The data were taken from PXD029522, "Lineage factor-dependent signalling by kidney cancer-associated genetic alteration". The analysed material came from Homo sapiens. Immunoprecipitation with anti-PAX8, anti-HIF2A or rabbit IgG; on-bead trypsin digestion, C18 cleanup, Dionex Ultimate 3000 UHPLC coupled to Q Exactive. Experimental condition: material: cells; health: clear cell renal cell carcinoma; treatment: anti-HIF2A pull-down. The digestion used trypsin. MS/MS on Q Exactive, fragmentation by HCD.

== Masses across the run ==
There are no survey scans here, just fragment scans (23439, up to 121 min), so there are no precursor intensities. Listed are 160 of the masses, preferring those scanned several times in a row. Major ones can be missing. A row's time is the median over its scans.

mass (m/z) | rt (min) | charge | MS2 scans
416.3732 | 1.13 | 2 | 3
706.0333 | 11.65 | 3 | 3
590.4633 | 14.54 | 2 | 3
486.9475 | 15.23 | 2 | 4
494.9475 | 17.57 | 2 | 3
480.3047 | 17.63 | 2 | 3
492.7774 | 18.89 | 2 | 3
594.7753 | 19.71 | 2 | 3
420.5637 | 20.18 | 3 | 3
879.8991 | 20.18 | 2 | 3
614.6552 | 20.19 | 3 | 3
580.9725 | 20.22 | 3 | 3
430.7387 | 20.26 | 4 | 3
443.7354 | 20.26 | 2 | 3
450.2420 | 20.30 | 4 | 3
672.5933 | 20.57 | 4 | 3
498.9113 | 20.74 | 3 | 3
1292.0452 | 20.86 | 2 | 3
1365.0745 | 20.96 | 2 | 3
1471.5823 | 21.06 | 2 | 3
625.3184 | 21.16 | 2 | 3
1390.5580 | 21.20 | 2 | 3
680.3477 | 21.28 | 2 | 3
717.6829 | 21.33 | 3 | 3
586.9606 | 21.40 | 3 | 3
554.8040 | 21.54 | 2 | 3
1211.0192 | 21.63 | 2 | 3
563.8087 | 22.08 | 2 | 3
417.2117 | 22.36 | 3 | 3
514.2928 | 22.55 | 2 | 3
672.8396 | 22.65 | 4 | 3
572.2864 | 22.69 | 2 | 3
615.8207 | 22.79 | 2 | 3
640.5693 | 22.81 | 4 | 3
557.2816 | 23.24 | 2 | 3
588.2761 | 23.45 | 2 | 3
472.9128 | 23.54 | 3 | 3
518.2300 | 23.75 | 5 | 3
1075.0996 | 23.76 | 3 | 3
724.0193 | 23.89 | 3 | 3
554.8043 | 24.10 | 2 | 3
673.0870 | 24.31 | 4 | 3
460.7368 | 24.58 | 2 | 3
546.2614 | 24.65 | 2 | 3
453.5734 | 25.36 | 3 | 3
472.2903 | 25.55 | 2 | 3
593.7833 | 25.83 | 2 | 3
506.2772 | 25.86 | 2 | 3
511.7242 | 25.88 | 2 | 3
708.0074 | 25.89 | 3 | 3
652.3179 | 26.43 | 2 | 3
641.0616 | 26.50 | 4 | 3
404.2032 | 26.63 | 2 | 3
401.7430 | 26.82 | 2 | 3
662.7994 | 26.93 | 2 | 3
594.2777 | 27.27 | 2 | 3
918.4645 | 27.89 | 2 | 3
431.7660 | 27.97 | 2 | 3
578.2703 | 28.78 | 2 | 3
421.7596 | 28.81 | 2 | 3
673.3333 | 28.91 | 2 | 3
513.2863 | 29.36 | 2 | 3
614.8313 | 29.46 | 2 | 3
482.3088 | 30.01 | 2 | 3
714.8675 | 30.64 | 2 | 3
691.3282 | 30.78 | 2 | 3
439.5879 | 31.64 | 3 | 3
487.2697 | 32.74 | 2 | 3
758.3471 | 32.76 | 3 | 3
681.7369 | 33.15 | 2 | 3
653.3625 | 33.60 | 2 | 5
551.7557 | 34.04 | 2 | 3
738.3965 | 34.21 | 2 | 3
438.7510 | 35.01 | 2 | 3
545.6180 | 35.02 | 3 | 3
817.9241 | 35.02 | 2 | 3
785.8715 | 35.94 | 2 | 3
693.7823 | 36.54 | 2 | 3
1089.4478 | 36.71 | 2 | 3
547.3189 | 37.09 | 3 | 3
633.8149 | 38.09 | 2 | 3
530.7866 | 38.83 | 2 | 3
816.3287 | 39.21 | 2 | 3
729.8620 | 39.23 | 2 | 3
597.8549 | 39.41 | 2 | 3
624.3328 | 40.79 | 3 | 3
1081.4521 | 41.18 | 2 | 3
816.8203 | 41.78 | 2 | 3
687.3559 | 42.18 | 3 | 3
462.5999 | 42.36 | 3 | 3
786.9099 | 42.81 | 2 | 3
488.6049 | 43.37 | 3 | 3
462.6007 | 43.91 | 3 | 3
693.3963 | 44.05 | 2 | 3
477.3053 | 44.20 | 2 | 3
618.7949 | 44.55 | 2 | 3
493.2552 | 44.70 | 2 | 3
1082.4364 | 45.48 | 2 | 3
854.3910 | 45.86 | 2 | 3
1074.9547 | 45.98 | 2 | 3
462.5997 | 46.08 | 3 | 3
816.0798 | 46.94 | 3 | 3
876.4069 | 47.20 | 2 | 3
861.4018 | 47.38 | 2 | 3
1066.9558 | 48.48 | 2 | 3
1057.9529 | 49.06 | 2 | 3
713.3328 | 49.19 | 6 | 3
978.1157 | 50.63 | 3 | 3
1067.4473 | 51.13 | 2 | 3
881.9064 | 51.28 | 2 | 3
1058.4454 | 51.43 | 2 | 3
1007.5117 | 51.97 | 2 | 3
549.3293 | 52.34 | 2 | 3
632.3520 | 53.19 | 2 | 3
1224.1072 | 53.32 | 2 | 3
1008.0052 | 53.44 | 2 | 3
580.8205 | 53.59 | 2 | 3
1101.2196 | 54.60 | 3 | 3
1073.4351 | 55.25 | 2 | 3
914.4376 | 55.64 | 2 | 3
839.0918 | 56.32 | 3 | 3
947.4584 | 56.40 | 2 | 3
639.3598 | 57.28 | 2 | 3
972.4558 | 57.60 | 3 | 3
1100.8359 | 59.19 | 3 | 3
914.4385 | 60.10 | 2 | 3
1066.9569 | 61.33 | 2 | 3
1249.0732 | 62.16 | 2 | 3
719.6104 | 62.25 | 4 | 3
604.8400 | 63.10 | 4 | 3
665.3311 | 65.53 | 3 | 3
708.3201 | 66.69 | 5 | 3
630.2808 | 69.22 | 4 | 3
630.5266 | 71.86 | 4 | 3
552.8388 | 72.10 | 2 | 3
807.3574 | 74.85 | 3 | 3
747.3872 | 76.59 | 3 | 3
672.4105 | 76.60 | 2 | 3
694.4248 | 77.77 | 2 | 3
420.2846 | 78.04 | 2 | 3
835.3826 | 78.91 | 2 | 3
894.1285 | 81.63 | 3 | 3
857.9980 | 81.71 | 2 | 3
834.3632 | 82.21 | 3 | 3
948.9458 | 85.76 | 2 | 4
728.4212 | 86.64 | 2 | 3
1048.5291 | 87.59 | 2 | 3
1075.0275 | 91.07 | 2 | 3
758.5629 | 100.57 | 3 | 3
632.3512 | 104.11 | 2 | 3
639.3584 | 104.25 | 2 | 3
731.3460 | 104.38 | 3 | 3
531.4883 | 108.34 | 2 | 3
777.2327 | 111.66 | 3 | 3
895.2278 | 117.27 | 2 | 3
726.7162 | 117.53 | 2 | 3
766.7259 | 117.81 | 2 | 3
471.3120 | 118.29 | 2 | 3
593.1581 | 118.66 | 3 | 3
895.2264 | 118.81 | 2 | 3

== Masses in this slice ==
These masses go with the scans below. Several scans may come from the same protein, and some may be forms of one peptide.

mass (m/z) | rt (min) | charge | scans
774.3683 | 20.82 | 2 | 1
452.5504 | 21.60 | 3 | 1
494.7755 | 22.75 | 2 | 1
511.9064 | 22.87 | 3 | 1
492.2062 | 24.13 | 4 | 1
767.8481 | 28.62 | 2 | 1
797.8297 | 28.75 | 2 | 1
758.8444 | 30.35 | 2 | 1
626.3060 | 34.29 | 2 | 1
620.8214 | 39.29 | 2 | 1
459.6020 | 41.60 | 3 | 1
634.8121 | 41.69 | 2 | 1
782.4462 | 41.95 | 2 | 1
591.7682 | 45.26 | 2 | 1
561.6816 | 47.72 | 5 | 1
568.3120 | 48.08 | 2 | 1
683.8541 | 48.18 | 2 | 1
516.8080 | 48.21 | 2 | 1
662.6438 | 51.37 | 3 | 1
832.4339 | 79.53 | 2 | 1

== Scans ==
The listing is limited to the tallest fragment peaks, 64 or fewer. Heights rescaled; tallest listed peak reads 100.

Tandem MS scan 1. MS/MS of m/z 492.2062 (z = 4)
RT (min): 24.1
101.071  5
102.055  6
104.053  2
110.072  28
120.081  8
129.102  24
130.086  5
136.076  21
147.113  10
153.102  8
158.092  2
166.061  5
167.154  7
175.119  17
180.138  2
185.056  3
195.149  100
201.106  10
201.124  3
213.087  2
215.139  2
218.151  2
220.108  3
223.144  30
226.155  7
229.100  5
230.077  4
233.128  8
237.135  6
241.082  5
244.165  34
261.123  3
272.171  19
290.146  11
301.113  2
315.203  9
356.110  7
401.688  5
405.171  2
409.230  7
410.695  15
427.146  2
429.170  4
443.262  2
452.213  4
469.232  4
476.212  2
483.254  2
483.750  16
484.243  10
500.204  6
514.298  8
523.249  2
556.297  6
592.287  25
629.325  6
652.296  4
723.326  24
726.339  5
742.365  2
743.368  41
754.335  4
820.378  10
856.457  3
What it could be: no confident match

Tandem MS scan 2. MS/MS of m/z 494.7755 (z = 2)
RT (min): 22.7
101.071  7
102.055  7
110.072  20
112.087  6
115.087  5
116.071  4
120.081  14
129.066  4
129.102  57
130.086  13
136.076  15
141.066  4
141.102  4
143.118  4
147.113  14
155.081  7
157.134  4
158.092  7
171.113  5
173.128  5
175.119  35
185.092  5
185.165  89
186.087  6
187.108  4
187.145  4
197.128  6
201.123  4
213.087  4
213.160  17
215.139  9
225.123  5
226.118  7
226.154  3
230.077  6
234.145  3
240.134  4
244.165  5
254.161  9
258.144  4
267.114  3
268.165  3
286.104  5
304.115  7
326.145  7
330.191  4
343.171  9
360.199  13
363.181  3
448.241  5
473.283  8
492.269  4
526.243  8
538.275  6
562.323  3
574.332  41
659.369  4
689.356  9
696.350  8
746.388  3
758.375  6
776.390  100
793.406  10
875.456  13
What it could be: {"LVSDTIGQR": "99%"}
From: Microtubule-actin cross-linking factor 1, isoforms 1/2/3/4/5 (MACF1, Q9UPN3)
Fragment matches:
101.071 → Imm-Q
112.087 → Imm-R-NH3
143.118 → internal-IG-CO
158.092 → y1-NH3
171.113 → internal-IG
175.119 → y1
185.165 → a2
186.087 → internal-GQ
187.108 → internal-VS
187.145 → internal-TI-CO
197.128 → internal-TI-H2O
213.160 → b2
215.139 → internal-TI
286.104 → internal-SDT-H2O
304.115 → internal-SDT
343.171 → y3-NH3
360.199 → y3
473.283 → y4
574.332 → y5
689.356 → y6
758.375 → y7-H2O
776.390 → y7
875.456 → y8

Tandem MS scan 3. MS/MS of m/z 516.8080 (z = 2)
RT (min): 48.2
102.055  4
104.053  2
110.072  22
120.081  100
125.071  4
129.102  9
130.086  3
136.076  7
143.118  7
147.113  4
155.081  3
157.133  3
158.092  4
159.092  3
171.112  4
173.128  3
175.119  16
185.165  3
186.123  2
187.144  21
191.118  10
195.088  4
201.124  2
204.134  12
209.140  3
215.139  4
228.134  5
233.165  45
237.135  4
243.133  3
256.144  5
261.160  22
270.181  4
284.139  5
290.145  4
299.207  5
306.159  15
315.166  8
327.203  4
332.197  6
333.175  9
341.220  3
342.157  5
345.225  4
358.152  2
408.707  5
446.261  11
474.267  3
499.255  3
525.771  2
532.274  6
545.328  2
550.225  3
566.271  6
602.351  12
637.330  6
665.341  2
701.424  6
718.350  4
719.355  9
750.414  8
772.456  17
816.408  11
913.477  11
What it could be: {"FLAVGVLEGK": "99%"}
From: Ubiquitin carboxyl-terminal hydrolase 25 (USP25, Q9UHP3)
Fragment matches:
102.055 → Imm-E
120.081 → Imm-F
129.102 → y1-H2O
130.086 → y1-NH3
143.118 → internal-AV-CO
147.113 → y1
171.112 → internal-AV
186.123 → y2-H2O
204.134 → y2
215.139 → internal-LE-CO
228.134 → internal-AVG
233.165 → a2
243.133 → internal-LE
261.160 → b2
270.181 → internal-GVL
315.166 → y3-H2O
327.203 → internal-AVGV
332.197 → b3
333.175 → y3
341.220 → internal-LAVG
446.261 → y4
545.328 → y5
602.351 → y6
701.424 → y7
772.456 → y8

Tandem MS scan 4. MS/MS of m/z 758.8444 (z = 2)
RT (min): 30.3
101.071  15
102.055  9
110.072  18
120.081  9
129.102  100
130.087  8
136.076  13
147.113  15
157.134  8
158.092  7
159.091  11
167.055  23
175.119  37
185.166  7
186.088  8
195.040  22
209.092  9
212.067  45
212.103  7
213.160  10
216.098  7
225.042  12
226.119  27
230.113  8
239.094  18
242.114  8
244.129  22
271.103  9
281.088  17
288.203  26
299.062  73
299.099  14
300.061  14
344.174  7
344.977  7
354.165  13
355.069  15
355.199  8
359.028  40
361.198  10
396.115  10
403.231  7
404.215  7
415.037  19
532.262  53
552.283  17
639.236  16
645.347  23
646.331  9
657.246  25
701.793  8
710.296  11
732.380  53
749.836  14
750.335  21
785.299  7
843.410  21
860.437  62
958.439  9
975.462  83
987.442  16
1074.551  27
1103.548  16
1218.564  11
What it could be: {"N(-nh3)NSDKDQSLGNWR": "35%", "NN(-nh3)SDKDQSLGNWR": "35%"}
From: Lamin-B2 (LMNB2, Q03252), if the peptide is right
Fragment matches (top candidate):
101.071 → Imm-Q
158.092 → y1-NH3
159.091 → Imm-W
175.119 → y1
195.040 → b2-NH3
212.067 → b2
216.098 → internal-QS
244.129 → internal-DK
271.103 → a3
281.088 → b3-H2O
299.099 → b3
344.174 → y2-NH3
361.198 → y2
396.115 → b4-H2O
532.262 → y4
552.283 → y9^2
639.236 → b6-H2O
645.347 → y5
657.246 → b6
732.380 → y6
749.836 → precursor-H2O^2
750.335 → precursor-NH3^2
785.299 → b7
843.410 → y7-NH3
860.437 → y7
958.439 → y8-NH3
975.462 → y8

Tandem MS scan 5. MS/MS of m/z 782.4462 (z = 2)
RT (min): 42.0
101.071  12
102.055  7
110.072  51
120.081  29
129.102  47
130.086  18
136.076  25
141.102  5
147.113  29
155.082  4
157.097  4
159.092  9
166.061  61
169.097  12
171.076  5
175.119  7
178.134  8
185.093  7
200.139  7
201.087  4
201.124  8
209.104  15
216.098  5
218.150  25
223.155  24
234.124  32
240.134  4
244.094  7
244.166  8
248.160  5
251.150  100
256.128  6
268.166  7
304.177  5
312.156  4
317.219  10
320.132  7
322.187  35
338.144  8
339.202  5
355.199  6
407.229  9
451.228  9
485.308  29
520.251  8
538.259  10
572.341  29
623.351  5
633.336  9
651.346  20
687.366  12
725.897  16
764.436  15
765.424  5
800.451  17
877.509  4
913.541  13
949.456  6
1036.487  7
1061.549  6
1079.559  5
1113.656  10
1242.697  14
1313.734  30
What it could be: {"IHAESLLLDSPAVAK": "99%"}
From: Oxysterol-binding protein-related protein 3 (OSBPL3, Q9H4L5)
Fragment matches:
102.055 → Imm-E
110.072 → Imm-H
129.102 → y1-H2O
130.086 → y1-NH3
141.102 → internal-PA-CO
147.113 → y1
157.097 → internal-SP-CO
169.097 → internal-PA
185.093 → internal-SP
200.139 → y2-H2O
201.087 → internal-AE
201.124 → y2-NH3
209.104 → internal-HA
218.150 → y2
223.155 → a2
251.150 → b2
256.128 → internal-SPA
268.166 → internal-PAV
304.177 → b3-H2O
317.219 → y3
322.187 → b3
338.144 → internal-HAE
339.202 → internal-PAVA
355.199 → internal-SPAV
451.228 → b4
485.308 → y5
520.251 → b5-H2O
538.259 → b5
572.341 → y6
623.351 → a6
633.336 → b6-H2O
651.346 → b6
687.366 → y7
725.897 → y14^2
764.436 → b7
800.451 → y8
877.509 → b8
913.541 → y9
1061.549 → b10-H2O
1079.559 → b10
1113.656 → y11
1242.697 → y12
1313.734 → y13

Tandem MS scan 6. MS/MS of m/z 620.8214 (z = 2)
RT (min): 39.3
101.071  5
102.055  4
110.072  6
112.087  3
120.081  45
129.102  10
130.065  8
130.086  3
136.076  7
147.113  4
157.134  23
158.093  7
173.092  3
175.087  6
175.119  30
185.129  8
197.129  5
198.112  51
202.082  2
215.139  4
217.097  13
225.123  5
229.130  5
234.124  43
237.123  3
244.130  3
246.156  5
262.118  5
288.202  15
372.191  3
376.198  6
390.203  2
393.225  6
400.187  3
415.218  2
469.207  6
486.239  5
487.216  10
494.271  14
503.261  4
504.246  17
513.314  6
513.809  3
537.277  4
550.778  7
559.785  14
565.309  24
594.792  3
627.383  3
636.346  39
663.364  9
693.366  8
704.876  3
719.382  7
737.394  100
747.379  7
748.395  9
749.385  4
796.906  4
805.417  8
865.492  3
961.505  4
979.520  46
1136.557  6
What it could be: {"NFK(glut)TAATFAR": "90%"}
From: Coatomer subunit alpha (COPA, P53621)
Fragment matches:
112.087 → Imm-R-NH3
120.081 → Imm-F
158.093 → y1-NH3
173.092 → internal-TA
175.119 → y1
229.130 → y2-NH3
234.124 → a2
244.130 → internal-TAA
246.156 → y2
262.118 → b2
376.198 → y3-NH3
390.203 → internal-FK(glut)
393.225 → y3
415.218 → internal-K(glut)TA
486.239 → b3-H2O
487.216 → b3-NH3
494.271 → y4
504.246 → b3
565.309 → y5
636.346 → y6
719.382 → y7-H2O
737.394 → y7
961.505 → y8-H2O
979.520 → y8

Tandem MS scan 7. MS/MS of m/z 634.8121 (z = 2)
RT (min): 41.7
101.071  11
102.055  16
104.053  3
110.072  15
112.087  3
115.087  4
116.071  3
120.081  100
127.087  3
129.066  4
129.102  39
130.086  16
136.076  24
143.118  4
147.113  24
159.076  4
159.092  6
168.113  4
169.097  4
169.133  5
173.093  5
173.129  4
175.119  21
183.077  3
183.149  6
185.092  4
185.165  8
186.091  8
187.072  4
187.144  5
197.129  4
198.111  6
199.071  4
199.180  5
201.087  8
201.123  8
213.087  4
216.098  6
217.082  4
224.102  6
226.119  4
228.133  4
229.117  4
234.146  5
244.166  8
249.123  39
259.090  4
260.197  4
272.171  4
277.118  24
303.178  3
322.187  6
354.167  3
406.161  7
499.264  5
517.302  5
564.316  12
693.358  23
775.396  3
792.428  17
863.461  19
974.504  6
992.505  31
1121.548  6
What it could be: {"FEEAVEK(glut)FR": "90%"}
From: Coatomer subunit alpha (COPA, P53621)
Fragment matches:
102.055 → Imm-E
112.087 → Imm-R-NH3
120.081 → Imm-F
173.093 → internal-EA-CO
175.119 → y1
183.077 → internal-EA-H2O
201.087 → internal-EA
201.123 → internal-VE-CO
229.117 → internal-VE
249.123 → a2
259.090 → internal-EE
277.118 → b2
322.187 → y2
406.161 → b3
564.316 → y3
693.358 → y4
775.396 → y5-NH3
792.428 → y5
863.461 → y6
974.504 → y7-H2O
992.505 → y7
1121.548 → y8

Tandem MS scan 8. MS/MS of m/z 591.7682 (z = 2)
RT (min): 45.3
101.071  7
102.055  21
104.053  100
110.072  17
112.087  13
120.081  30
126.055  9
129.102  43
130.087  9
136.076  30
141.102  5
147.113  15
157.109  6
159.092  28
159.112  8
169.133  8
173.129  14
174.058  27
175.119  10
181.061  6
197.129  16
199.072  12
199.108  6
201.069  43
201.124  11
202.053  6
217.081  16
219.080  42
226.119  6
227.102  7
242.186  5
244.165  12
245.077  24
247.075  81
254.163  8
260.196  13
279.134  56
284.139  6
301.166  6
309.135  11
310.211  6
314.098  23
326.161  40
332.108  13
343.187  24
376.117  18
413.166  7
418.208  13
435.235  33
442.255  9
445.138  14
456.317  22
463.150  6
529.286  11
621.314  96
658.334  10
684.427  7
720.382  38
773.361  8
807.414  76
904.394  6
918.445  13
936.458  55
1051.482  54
What it could be: {"MDESVWRPY": "99%"}
From: Runt-related transcription factor 2 (RUNX2, Q13950)
Fragment matches:
102.055 → Imm-E
104.053 → Imm-M
112.087 → Imm-R-NH3
136.076 → Imm-Y
159.092 → Imm-W
199.072 → internal-ES-H2O
217.081 → internal-ES
219.080 → a2
245.077 → internal-DE
247.075 → b2
254.163 → internal-RP
279.134 → y2
314.098 → internal-DES-H2O
332.108 → internal-DES
343.187 → internal-WR
376.117 → b3
418.208 → y3-NH3
435.235 → y3
442.255 → internal-VWR
445.138 → b4-H2O
463.150 → b4
529.286 → internal-SVWR
621.314 → y4
720.382 → y5
807.414 → y6
904.394 → b7
918.445 → y7-H2O
936.458 → y7
1051.482 → y8

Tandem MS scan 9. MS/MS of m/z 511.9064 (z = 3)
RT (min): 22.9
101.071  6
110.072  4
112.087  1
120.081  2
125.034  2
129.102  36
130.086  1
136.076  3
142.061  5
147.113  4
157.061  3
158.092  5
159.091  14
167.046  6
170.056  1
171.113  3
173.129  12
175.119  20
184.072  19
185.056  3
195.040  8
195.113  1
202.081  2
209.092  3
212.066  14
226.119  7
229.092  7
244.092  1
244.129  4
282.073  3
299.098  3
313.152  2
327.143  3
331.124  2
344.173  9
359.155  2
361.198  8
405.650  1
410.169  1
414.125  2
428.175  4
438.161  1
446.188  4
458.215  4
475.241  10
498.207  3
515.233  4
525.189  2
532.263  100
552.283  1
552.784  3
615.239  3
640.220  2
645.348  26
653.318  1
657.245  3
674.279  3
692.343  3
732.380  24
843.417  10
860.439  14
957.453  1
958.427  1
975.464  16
What it could be: {"NNSDKDQSLGNWR": "99%"}
From: Lamin-B2 (LMNB2, Q03252)
Fragment matches:
101.071 → Imm-Q
112.087 → Imm-R-NH3
158.092 → y1-NH3
159.091 → Imm-W
171.113 → internal-LG
175.119 → y1
184.072 → internal-NS-H2O
202.081 → internal-NS
212.066 → b2-NH3
229.092 → b2
244.092 → internal-DQ
244.129 → internal-DK
299.098 → b3-NH3
331.124 → internal-DQS
344.173 → y2-NH3
359.155 → internal-DKD
361.198 → y2
414.125 → b4-NH3
446.188 → internal-SDKD
458.215 → y3-NH3
475.241 → y3
515.233 → y4-NH3
532.263 → y4
552.283 → y9^2
645.348 → y5
653.318 → y11^2
657.245 → b6-NH3
674.279 → b6
732.380 → y6
843.417 → y7-NH3
860.439 → y7
957.453 → y8-H2O
975.464 → y8

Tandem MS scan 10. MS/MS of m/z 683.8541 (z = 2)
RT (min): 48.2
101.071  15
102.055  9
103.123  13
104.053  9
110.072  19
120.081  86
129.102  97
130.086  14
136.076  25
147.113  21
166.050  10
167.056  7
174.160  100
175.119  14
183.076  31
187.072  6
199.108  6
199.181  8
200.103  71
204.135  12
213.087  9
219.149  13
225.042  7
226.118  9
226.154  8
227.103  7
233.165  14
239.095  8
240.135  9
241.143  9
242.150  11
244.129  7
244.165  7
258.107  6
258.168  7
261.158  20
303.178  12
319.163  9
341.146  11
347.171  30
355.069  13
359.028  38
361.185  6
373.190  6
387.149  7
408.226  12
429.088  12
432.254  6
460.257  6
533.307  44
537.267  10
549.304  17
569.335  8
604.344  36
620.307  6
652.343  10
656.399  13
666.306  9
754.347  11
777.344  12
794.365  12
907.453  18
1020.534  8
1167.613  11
What it could be: {"AQFLIQEEFNK": "99%"}
From: Ubiquitin carboxyl-terminal hydrolase 25 (USP25, Q9UHP3)
Fragment matches:
101.071 → Imm-Q
102.055 → Imm-E
120.081 → Imm-F
129.102 → y1-H2O
130.086 → y1-NH3
147.113 → y1
183.076 → b2-NH3
200.103 → b2
244.129 → y2-NH3
261.158 → y2
347.171 → b3
387.149 → internal-QEE
408.226 → y3
460.257 → b4
537.267 → y4
666.306 → y5
777.344 → y6-NH3
794.365 → y6
907.453 → y7
1020.534 → y8
1167.613 → y9

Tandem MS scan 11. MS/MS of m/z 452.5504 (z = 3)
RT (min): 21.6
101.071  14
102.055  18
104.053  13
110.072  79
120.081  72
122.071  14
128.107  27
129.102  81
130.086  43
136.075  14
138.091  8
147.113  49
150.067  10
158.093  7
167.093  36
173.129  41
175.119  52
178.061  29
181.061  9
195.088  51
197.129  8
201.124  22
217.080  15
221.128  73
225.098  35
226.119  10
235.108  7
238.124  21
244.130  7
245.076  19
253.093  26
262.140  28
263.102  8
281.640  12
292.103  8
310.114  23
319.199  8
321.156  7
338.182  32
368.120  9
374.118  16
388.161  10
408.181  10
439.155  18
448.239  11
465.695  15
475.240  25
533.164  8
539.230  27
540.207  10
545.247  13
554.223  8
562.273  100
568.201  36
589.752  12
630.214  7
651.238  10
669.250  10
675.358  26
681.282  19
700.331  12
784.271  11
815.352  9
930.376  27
What it could be: {"GHDEELISHYR": "99%"}
From: Ubiquitin carboxyl-terminal hydrolase 25 (USP25, Q9UHP3)
Fragment matches:
102.055 → Imm-E
110.072 → Imm-H
136.075 → Imm-Y
158.093 → y1-NH3
167.093 → a2
175.119 → y1
195.088 → b2
238.124 → y3^2
281.640 → y4^2
292.103 → b3-H2O
310.114 → b3
321.156 → y2-NH3
338.182 → y2
374.118 → internal-DEE
388.161 → internal-SHY
439.155 → b4
475.240 → y3
540.207 → a5
545.247 → y4-NH3
562.273 → y4
568.201 → b5
675.358 → y5
681.282 → b6

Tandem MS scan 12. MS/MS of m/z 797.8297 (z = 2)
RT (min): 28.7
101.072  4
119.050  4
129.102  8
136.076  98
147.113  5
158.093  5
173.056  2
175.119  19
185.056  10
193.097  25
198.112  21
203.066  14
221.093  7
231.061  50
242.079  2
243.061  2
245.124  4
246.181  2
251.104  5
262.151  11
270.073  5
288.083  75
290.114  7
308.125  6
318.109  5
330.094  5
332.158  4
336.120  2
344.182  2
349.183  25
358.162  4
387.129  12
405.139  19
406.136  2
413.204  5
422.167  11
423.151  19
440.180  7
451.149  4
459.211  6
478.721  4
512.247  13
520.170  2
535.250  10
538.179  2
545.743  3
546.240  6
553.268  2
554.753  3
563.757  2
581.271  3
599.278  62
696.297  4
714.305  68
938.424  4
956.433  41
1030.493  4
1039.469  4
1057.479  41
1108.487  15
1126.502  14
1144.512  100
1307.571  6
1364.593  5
What it could be: {"DDGYSTK(glut)DSYSSR": "90%"}
From: RNA-binding motif protein, X chromosome (RBMX, P38159) (or a close relative)
Fragment matches:
136.076 → Imm-Y
158.093 → y1-NH3
173.056 → internal-DG
175.119 → y1
193.097 → internal-GY-CO
203.066 → a2
221.093 → internal-GY
231.061 → b2
245.124 → y2-NH3
251.104 → internal-YS
262.151 → y2
270.073 → b3-H2O
288.083 → b3
290.114 → internal-GYS-H2O
308.125 → internal-GYS
332.158 → y3-NH3
336.120 → internal-DGY
344.182 → internal-TK(glut)
349.183 → y3
358.162 → internal-K(glut)D
423.151 → a4
451.149 → b4
459.211 → internal-TK(glut)D
478.721 → y7^2
512.247 → y4
520.170 → b5-H2O
538.179 → b5
546.240 → internal-STK(glut)D
563.757 → y9-H2O^2
581.271 → y5-H2O
599.278 → y5
696.297 → y6-H2O
714.305 → y6
938.424 → y7-H2O
956.433 → y7
1039.469 → y8-H2O
1057.479 → y8
1126.502 → y9-H2O
1144.512 → y9
1307.571 → y10
1364.593 → y11

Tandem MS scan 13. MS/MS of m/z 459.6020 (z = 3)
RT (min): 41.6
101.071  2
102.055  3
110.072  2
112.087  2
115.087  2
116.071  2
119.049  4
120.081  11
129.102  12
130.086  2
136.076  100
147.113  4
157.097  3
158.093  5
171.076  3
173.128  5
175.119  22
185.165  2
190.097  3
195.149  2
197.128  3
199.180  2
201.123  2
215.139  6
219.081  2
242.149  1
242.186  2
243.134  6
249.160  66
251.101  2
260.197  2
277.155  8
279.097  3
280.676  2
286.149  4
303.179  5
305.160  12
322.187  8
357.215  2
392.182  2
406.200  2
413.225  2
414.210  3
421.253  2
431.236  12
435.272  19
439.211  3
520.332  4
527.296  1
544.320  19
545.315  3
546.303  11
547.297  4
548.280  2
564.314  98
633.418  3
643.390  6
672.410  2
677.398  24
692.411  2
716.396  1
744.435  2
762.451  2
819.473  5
What it could be: {"LKDYLTVLQQR": "99%"}
From: Ubiquitin carboxyl-terminal hydrolase 25 (USP25, Q9UHP3)
Fragment matches:
101.071 → Imm-Q
112.087 → Imm-R-NH3
136.076 → Imm-Y
158.093 → y1-NH3
175.119 → y1
242.186 → b2
286.149 → y2-NH3
303.179 → y2
357.215 → b3
392.182 → internal-DYL
413.225 → y3-H2O
414.210 → y3-NH3
431.236 → y3
527.296 → y4-NH3
544.320 → y4
643.390 → y5
716.396 → b6-H2O
744.435 → y6

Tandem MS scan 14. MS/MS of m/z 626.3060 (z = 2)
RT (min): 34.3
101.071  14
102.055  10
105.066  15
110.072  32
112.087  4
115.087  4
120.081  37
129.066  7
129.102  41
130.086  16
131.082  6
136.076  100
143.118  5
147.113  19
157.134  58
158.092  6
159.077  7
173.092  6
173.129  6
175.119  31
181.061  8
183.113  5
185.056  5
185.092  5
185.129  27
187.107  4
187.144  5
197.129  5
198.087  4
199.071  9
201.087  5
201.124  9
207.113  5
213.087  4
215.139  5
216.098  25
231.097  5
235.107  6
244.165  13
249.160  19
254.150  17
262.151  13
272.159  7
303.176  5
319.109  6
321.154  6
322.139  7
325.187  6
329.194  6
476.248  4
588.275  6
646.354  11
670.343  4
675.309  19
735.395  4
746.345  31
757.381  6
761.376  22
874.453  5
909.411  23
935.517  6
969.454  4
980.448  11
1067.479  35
What it could be: {"AISAYASSYYR": "99%"}
From: Oxysterol-binding protein-related protein 3 (OSBPL3, Q9H4L5)
Fragment matches:
112.087 → Imm-R-NH3
131.082 → internal-SA-CO
136.076 → Imm-Y
157.134 → a2
158.092 → y1-NH3
159.077 → internal-SA
173.129 → internal-IS-CO
175.119 → y1
183.113 → internal-IS-H2O
185.129 → b2
201.124 → internal-IS
207.113 → internal-AY-CO
235.107 → internal-AY
244.165 → a3
254.150 → b3-H2O
272.159 → b3
321.154 → y2-NH3
322.139 → internal-SAY
325.187 → b4-H2O
588.275 → y4
675.309 → y5
746.345 → y6
909.411 → y7
980.448 → y8
1067.479 → y9

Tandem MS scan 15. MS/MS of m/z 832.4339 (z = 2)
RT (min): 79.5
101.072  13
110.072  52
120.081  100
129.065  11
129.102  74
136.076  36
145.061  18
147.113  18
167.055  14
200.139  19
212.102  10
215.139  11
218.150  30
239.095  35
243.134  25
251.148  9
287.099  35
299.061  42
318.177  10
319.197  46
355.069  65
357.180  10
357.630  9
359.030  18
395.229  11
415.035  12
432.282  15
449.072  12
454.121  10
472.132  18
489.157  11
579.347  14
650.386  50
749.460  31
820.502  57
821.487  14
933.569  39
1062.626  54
What it could be: {"DSN(deam)GNLELAVAFLTAK": "85%", "DSNGN(deam)LELAVAFLTAK": "5%"}
From: Ubiquitin carboxyl-terminal hydrolase 25 (USP25, Q9UHP3)
Fragment matches (top candidate):
120.081 → Imm-F
129.102 → y1-H2O
147.113 → y1
200.139 → y2-H2O
215.139 → internal-LT
218.150 → y2
243.134 → internal-LE
287.099 → internal-N(deam)GN
319.197 → y3
432.282 → y4
472.132 → b5-NH3
489.157 → b5
579.347 → y5
650.386 → y6
749.460 → y7
933.569 → y9
1062.626 → y10

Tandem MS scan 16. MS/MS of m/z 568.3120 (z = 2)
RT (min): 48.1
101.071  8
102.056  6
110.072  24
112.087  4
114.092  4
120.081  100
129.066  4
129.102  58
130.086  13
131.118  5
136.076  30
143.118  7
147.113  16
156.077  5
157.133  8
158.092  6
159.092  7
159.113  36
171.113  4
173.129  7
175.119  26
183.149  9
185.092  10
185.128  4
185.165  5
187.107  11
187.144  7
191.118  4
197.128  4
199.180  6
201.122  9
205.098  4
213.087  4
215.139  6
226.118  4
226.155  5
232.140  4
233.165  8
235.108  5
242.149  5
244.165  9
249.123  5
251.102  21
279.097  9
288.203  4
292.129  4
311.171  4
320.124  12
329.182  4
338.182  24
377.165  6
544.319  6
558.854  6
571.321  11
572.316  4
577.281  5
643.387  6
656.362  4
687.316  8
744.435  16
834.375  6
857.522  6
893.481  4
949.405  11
Relative to scan 13, this peptide measures about 241.17 Da lighter. Recurring here: that scan's y1, y4, y5 and y6.
What it could be: {"DYLTVLQQR": "99%"}
From: Ubiquitin carboxyl-terminal hydrolase 25 (USP25, Q9UHP3)
Fragment matches:
101.071 → Imm-Q
112.087 → Imm-R-NH3
136.076 → Imm-Y
158.092 → y1-NH3
175.119 → y1
251.102 → a2
279.097 → b2
544.319 → y4
643.387 → y5
744.435 → y6
857.522 → y7

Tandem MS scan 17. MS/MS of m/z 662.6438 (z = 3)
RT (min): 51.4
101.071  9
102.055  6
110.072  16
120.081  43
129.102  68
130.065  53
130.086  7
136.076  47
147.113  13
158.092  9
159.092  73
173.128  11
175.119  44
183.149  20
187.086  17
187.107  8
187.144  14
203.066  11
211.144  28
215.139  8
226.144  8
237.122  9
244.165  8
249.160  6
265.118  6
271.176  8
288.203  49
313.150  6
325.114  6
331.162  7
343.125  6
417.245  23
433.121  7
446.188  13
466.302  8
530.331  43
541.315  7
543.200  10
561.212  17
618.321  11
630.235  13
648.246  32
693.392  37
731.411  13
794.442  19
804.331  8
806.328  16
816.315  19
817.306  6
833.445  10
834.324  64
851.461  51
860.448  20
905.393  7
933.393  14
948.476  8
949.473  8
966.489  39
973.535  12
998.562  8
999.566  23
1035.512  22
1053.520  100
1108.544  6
What it could be: {"KSDDDSWVSN(deam)GTYLELR": "99%"}
From: Oxysterol-binding protein-related protein 3 (OSBPL3, Q9H4L5)
Fragment matches:
102.055 → Imm-E
136.076 → Imm-Y
158.092 → y1-NH3
159.092 → Imm-W
175.119 → y1
187.107 → internal-VS
203.066 → internal-SD
237.122 → internal-TY-CO
265.118 → internal-TY
271.176 → y2-NH3
288.203 → y2
313.150 → b3-H2O
331.162 → b3
417.245 → y3
433.121 → internal-SDDD
446.188 → b4
530.331 → y4
543.200 → b5-H2O
561.212 → b5
630.235 → b6-H2O
648.246 → b6
693.392 → y5
794.442 → y6
806.328 → a7
816.315 → b7-H2O
817.306 → b7-NH3
833.445 → y7-H2O
834.324 → b7
851.461 → y7
905.393 → a8
933.393 → b8
948.476 → y8-H2O
949.473 → y8-H2O isotope
966.489 → y8
1035.512 → y9-H2O
1053.520 → y9

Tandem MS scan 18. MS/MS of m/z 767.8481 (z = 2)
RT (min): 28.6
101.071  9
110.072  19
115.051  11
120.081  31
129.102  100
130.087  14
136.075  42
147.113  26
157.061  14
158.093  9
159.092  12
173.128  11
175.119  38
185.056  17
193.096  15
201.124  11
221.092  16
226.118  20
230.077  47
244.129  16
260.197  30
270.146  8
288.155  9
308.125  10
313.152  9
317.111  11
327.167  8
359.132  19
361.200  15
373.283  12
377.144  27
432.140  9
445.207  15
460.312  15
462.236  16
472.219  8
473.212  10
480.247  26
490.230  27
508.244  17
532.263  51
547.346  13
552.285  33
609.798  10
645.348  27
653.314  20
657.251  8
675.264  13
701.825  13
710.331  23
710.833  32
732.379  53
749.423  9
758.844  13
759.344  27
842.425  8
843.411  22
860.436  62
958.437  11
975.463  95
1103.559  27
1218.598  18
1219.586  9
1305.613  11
Relative to scan 9, the neutral mass is about 0.98 Da heavier. The peaks in common include that scan's y2, y4, y5, y6, y7, y8, y9^2 and y11^2. Moved by the same mass: scan 9's b2 to 230.077, b6 to 675.264.
What it could be: {"N(deam)NSDKDQSLGNWR": "65%", "NN(deam)SDKDQSLGNWR": "35%"}
From: Lamin-B2 (LMNB2, Q03252)
Fragment matches (top candidate):
101.071 → Imm-Q
158.093 → y1-NH3
159.092 → Imm-W
173.128 → internal-SL-CO
175.119 → y1
201.124 → internal-SL
230.077 → b2
244.129 → internal-DK
317.111 → b3
361.200 → y2
432.140 → b4
445.207 → internal-NSDK
532.263 → y4
552.285 → y9^2
609.798 → y10^2
645.348 → y5
653.314 → y11^2
657.251 → b6-H2O
675.264 → b6
701.825 → y12-NH3^2
710.331 → y12^2
710.833 → y12^2 isotope
732.379 → y6
758.844 → precursor-H2O^2
759.344 → precursor-NH3^2
842.425 → y7-H2O
843.411 → y7-NH3
860.436 → y7
958.437 → y8-NH3
975.463 → y8
1103.559 → y9
1218.598 → y10
1305.613 → y11

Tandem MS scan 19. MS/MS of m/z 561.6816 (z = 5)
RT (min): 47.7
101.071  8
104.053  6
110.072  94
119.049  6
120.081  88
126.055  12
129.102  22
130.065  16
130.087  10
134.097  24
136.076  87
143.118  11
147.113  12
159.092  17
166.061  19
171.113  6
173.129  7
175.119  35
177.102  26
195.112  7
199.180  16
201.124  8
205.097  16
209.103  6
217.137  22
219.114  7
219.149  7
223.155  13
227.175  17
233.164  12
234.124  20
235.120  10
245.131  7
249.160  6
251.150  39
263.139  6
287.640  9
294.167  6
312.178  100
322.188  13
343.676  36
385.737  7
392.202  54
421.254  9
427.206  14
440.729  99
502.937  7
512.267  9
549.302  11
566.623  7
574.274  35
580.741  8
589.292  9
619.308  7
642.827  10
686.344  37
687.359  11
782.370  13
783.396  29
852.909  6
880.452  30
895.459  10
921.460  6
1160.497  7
What it could be: {"LHAVLVHEGQANAGHYWAYIFDHR": "99%"}
From: Ubiquitin carboxyl-terminal hydrolase 25 (USP25, Q9UHP3)
Fragment matches:
101.071 → Imm-Q
110.072 → Imm-H
120.081 → Imm-F
136.076 → Imm-Y
143.118 → internal-AV-CO
159.092 → Imm-W
171.113 → internal-AV
175.119 → y1
209.103 → internal-HA
223.155 → a2
251.150 → b2
287.640 → y4^2
294.167 → y2-H2O
312.178 → y2
322.188 → b3
385.737 → b7^2
421.254 → b4
427.206 → y3
512.267 → b15^3
566.623 → b16^3
574.274 → y4
687.359 → y5
921.460 → y7

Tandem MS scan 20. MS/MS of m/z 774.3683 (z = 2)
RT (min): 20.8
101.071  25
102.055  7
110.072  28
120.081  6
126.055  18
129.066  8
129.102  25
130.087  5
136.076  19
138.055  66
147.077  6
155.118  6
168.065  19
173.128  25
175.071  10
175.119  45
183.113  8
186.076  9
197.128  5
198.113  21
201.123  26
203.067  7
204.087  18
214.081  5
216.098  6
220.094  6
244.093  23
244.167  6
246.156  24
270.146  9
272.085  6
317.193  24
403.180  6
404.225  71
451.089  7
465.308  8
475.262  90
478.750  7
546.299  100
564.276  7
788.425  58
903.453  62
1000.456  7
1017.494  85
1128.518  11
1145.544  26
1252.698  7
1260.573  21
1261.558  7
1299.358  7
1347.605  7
What it could be: {"LSSDQNDK(glut)AASAAR": "90%"}
From: Lamin-B2 (LMNB2, Q03252)
Fragment matches:
101.071 → Imm-Q
147.077 → internal-SS-CO
173.128 → a2
175.071 → internal-SS
175.119 → y1
183.113 → b2-H2O
201.123 → b2
203.067 → internal-SD
216.098 → internal-DQ-CO
244.093 → internal-DQ
246.156 → y2
270.146 → b3-H2O
317.193 → y3
403.180 → b4
404.225 → y4
475.262 → y5
546.299 → y6
564.276 → y10-H2O^2
788.425 → y7
903.453 → y8
1017.494 → y9
1128.518 → y10-NH3
1145.544 → y10
1260.573 → y11
1347.605 → y12

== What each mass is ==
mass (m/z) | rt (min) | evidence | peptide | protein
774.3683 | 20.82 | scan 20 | LSSDQNDK(glut)AASAAR | LMNB2
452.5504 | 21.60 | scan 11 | GHDEELISHYR | USP25
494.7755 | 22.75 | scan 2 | LVSDTIGQR | MACF1
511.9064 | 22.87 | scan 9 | NNSDKDQSLGNWR | LMNB2
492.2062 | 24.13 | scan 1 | no label | -
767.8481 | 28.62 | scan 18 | N(deam)NSDKDQSLGNWR (site uncertain) | LMNB2
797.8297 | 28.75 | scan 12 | DDGYSTK(glut)DSYSSR | RBMX (or a close relative)
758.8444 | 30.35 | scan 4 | N(-nh3)NSDKDQSLGNWR (only a guess) | LMNB2, if the peptide is right
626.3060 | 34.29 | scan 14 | AISAYASSYYR | OSBPL3
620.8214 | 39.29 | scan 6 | NFK(glut)TAATFAR | COPA
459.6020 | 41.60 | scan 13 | LKDYLTVLQQR | USP25
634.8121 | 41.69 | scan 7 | FEEAVEK(glut)FR | COPA
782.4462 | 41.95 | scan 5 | IHAESLLLDSPAVAK | OSBPL3
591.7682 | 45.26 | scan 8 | MDESVWRPY | RUNX2
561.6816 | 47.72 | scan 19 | LHAVLVHEGQANAGHYWAYIFDHR | USP25
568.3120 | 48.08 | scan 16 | DYLTVLQQR | USP25
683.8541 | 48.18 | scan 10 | AQFLIQEEFNK | USP25
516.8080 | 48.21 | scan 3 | FLAVGVLEGK | USP25
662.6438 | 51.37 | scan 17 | KSDDDSWVSN(deam)GTYLELR | OSBPL3
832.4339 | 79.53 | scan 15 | DSN(deam)GNLELAVAFLTAK | USP25

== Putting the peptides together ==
- Scans 3, 10, 11, 13, 15, 16 and 19: 7 peptides of Ubiquitin carboxyl-terminal hydrolase 25 (USP25, Q9UHP3). These scans cover residues 42-57, 303-312, 422-432, 593-616, 659-669 and 918-928 of its 1055 residues.
- Scans 5, 14 and 17: 3 peptides of Oxysterol-binding protein-related protein 3 (OSBPL3, Q9H4L5). These scans cover residues 401-415, 589-599 and 857-873 of its 887 residues.
- Scans 6 and 7: 2 peptides of Coatomer subunit alpha (COPA, P53621). These scans cover residues 1022-1030 and 1117-1126 of its 1224 residues.
- Scans 9, 18 and 20: 2 peptides of Lamin-B2 (LMNB2, Q03252). These scans cover residues 291-304 and 490-502 of its 620 residues. Scan 4 may belong here too.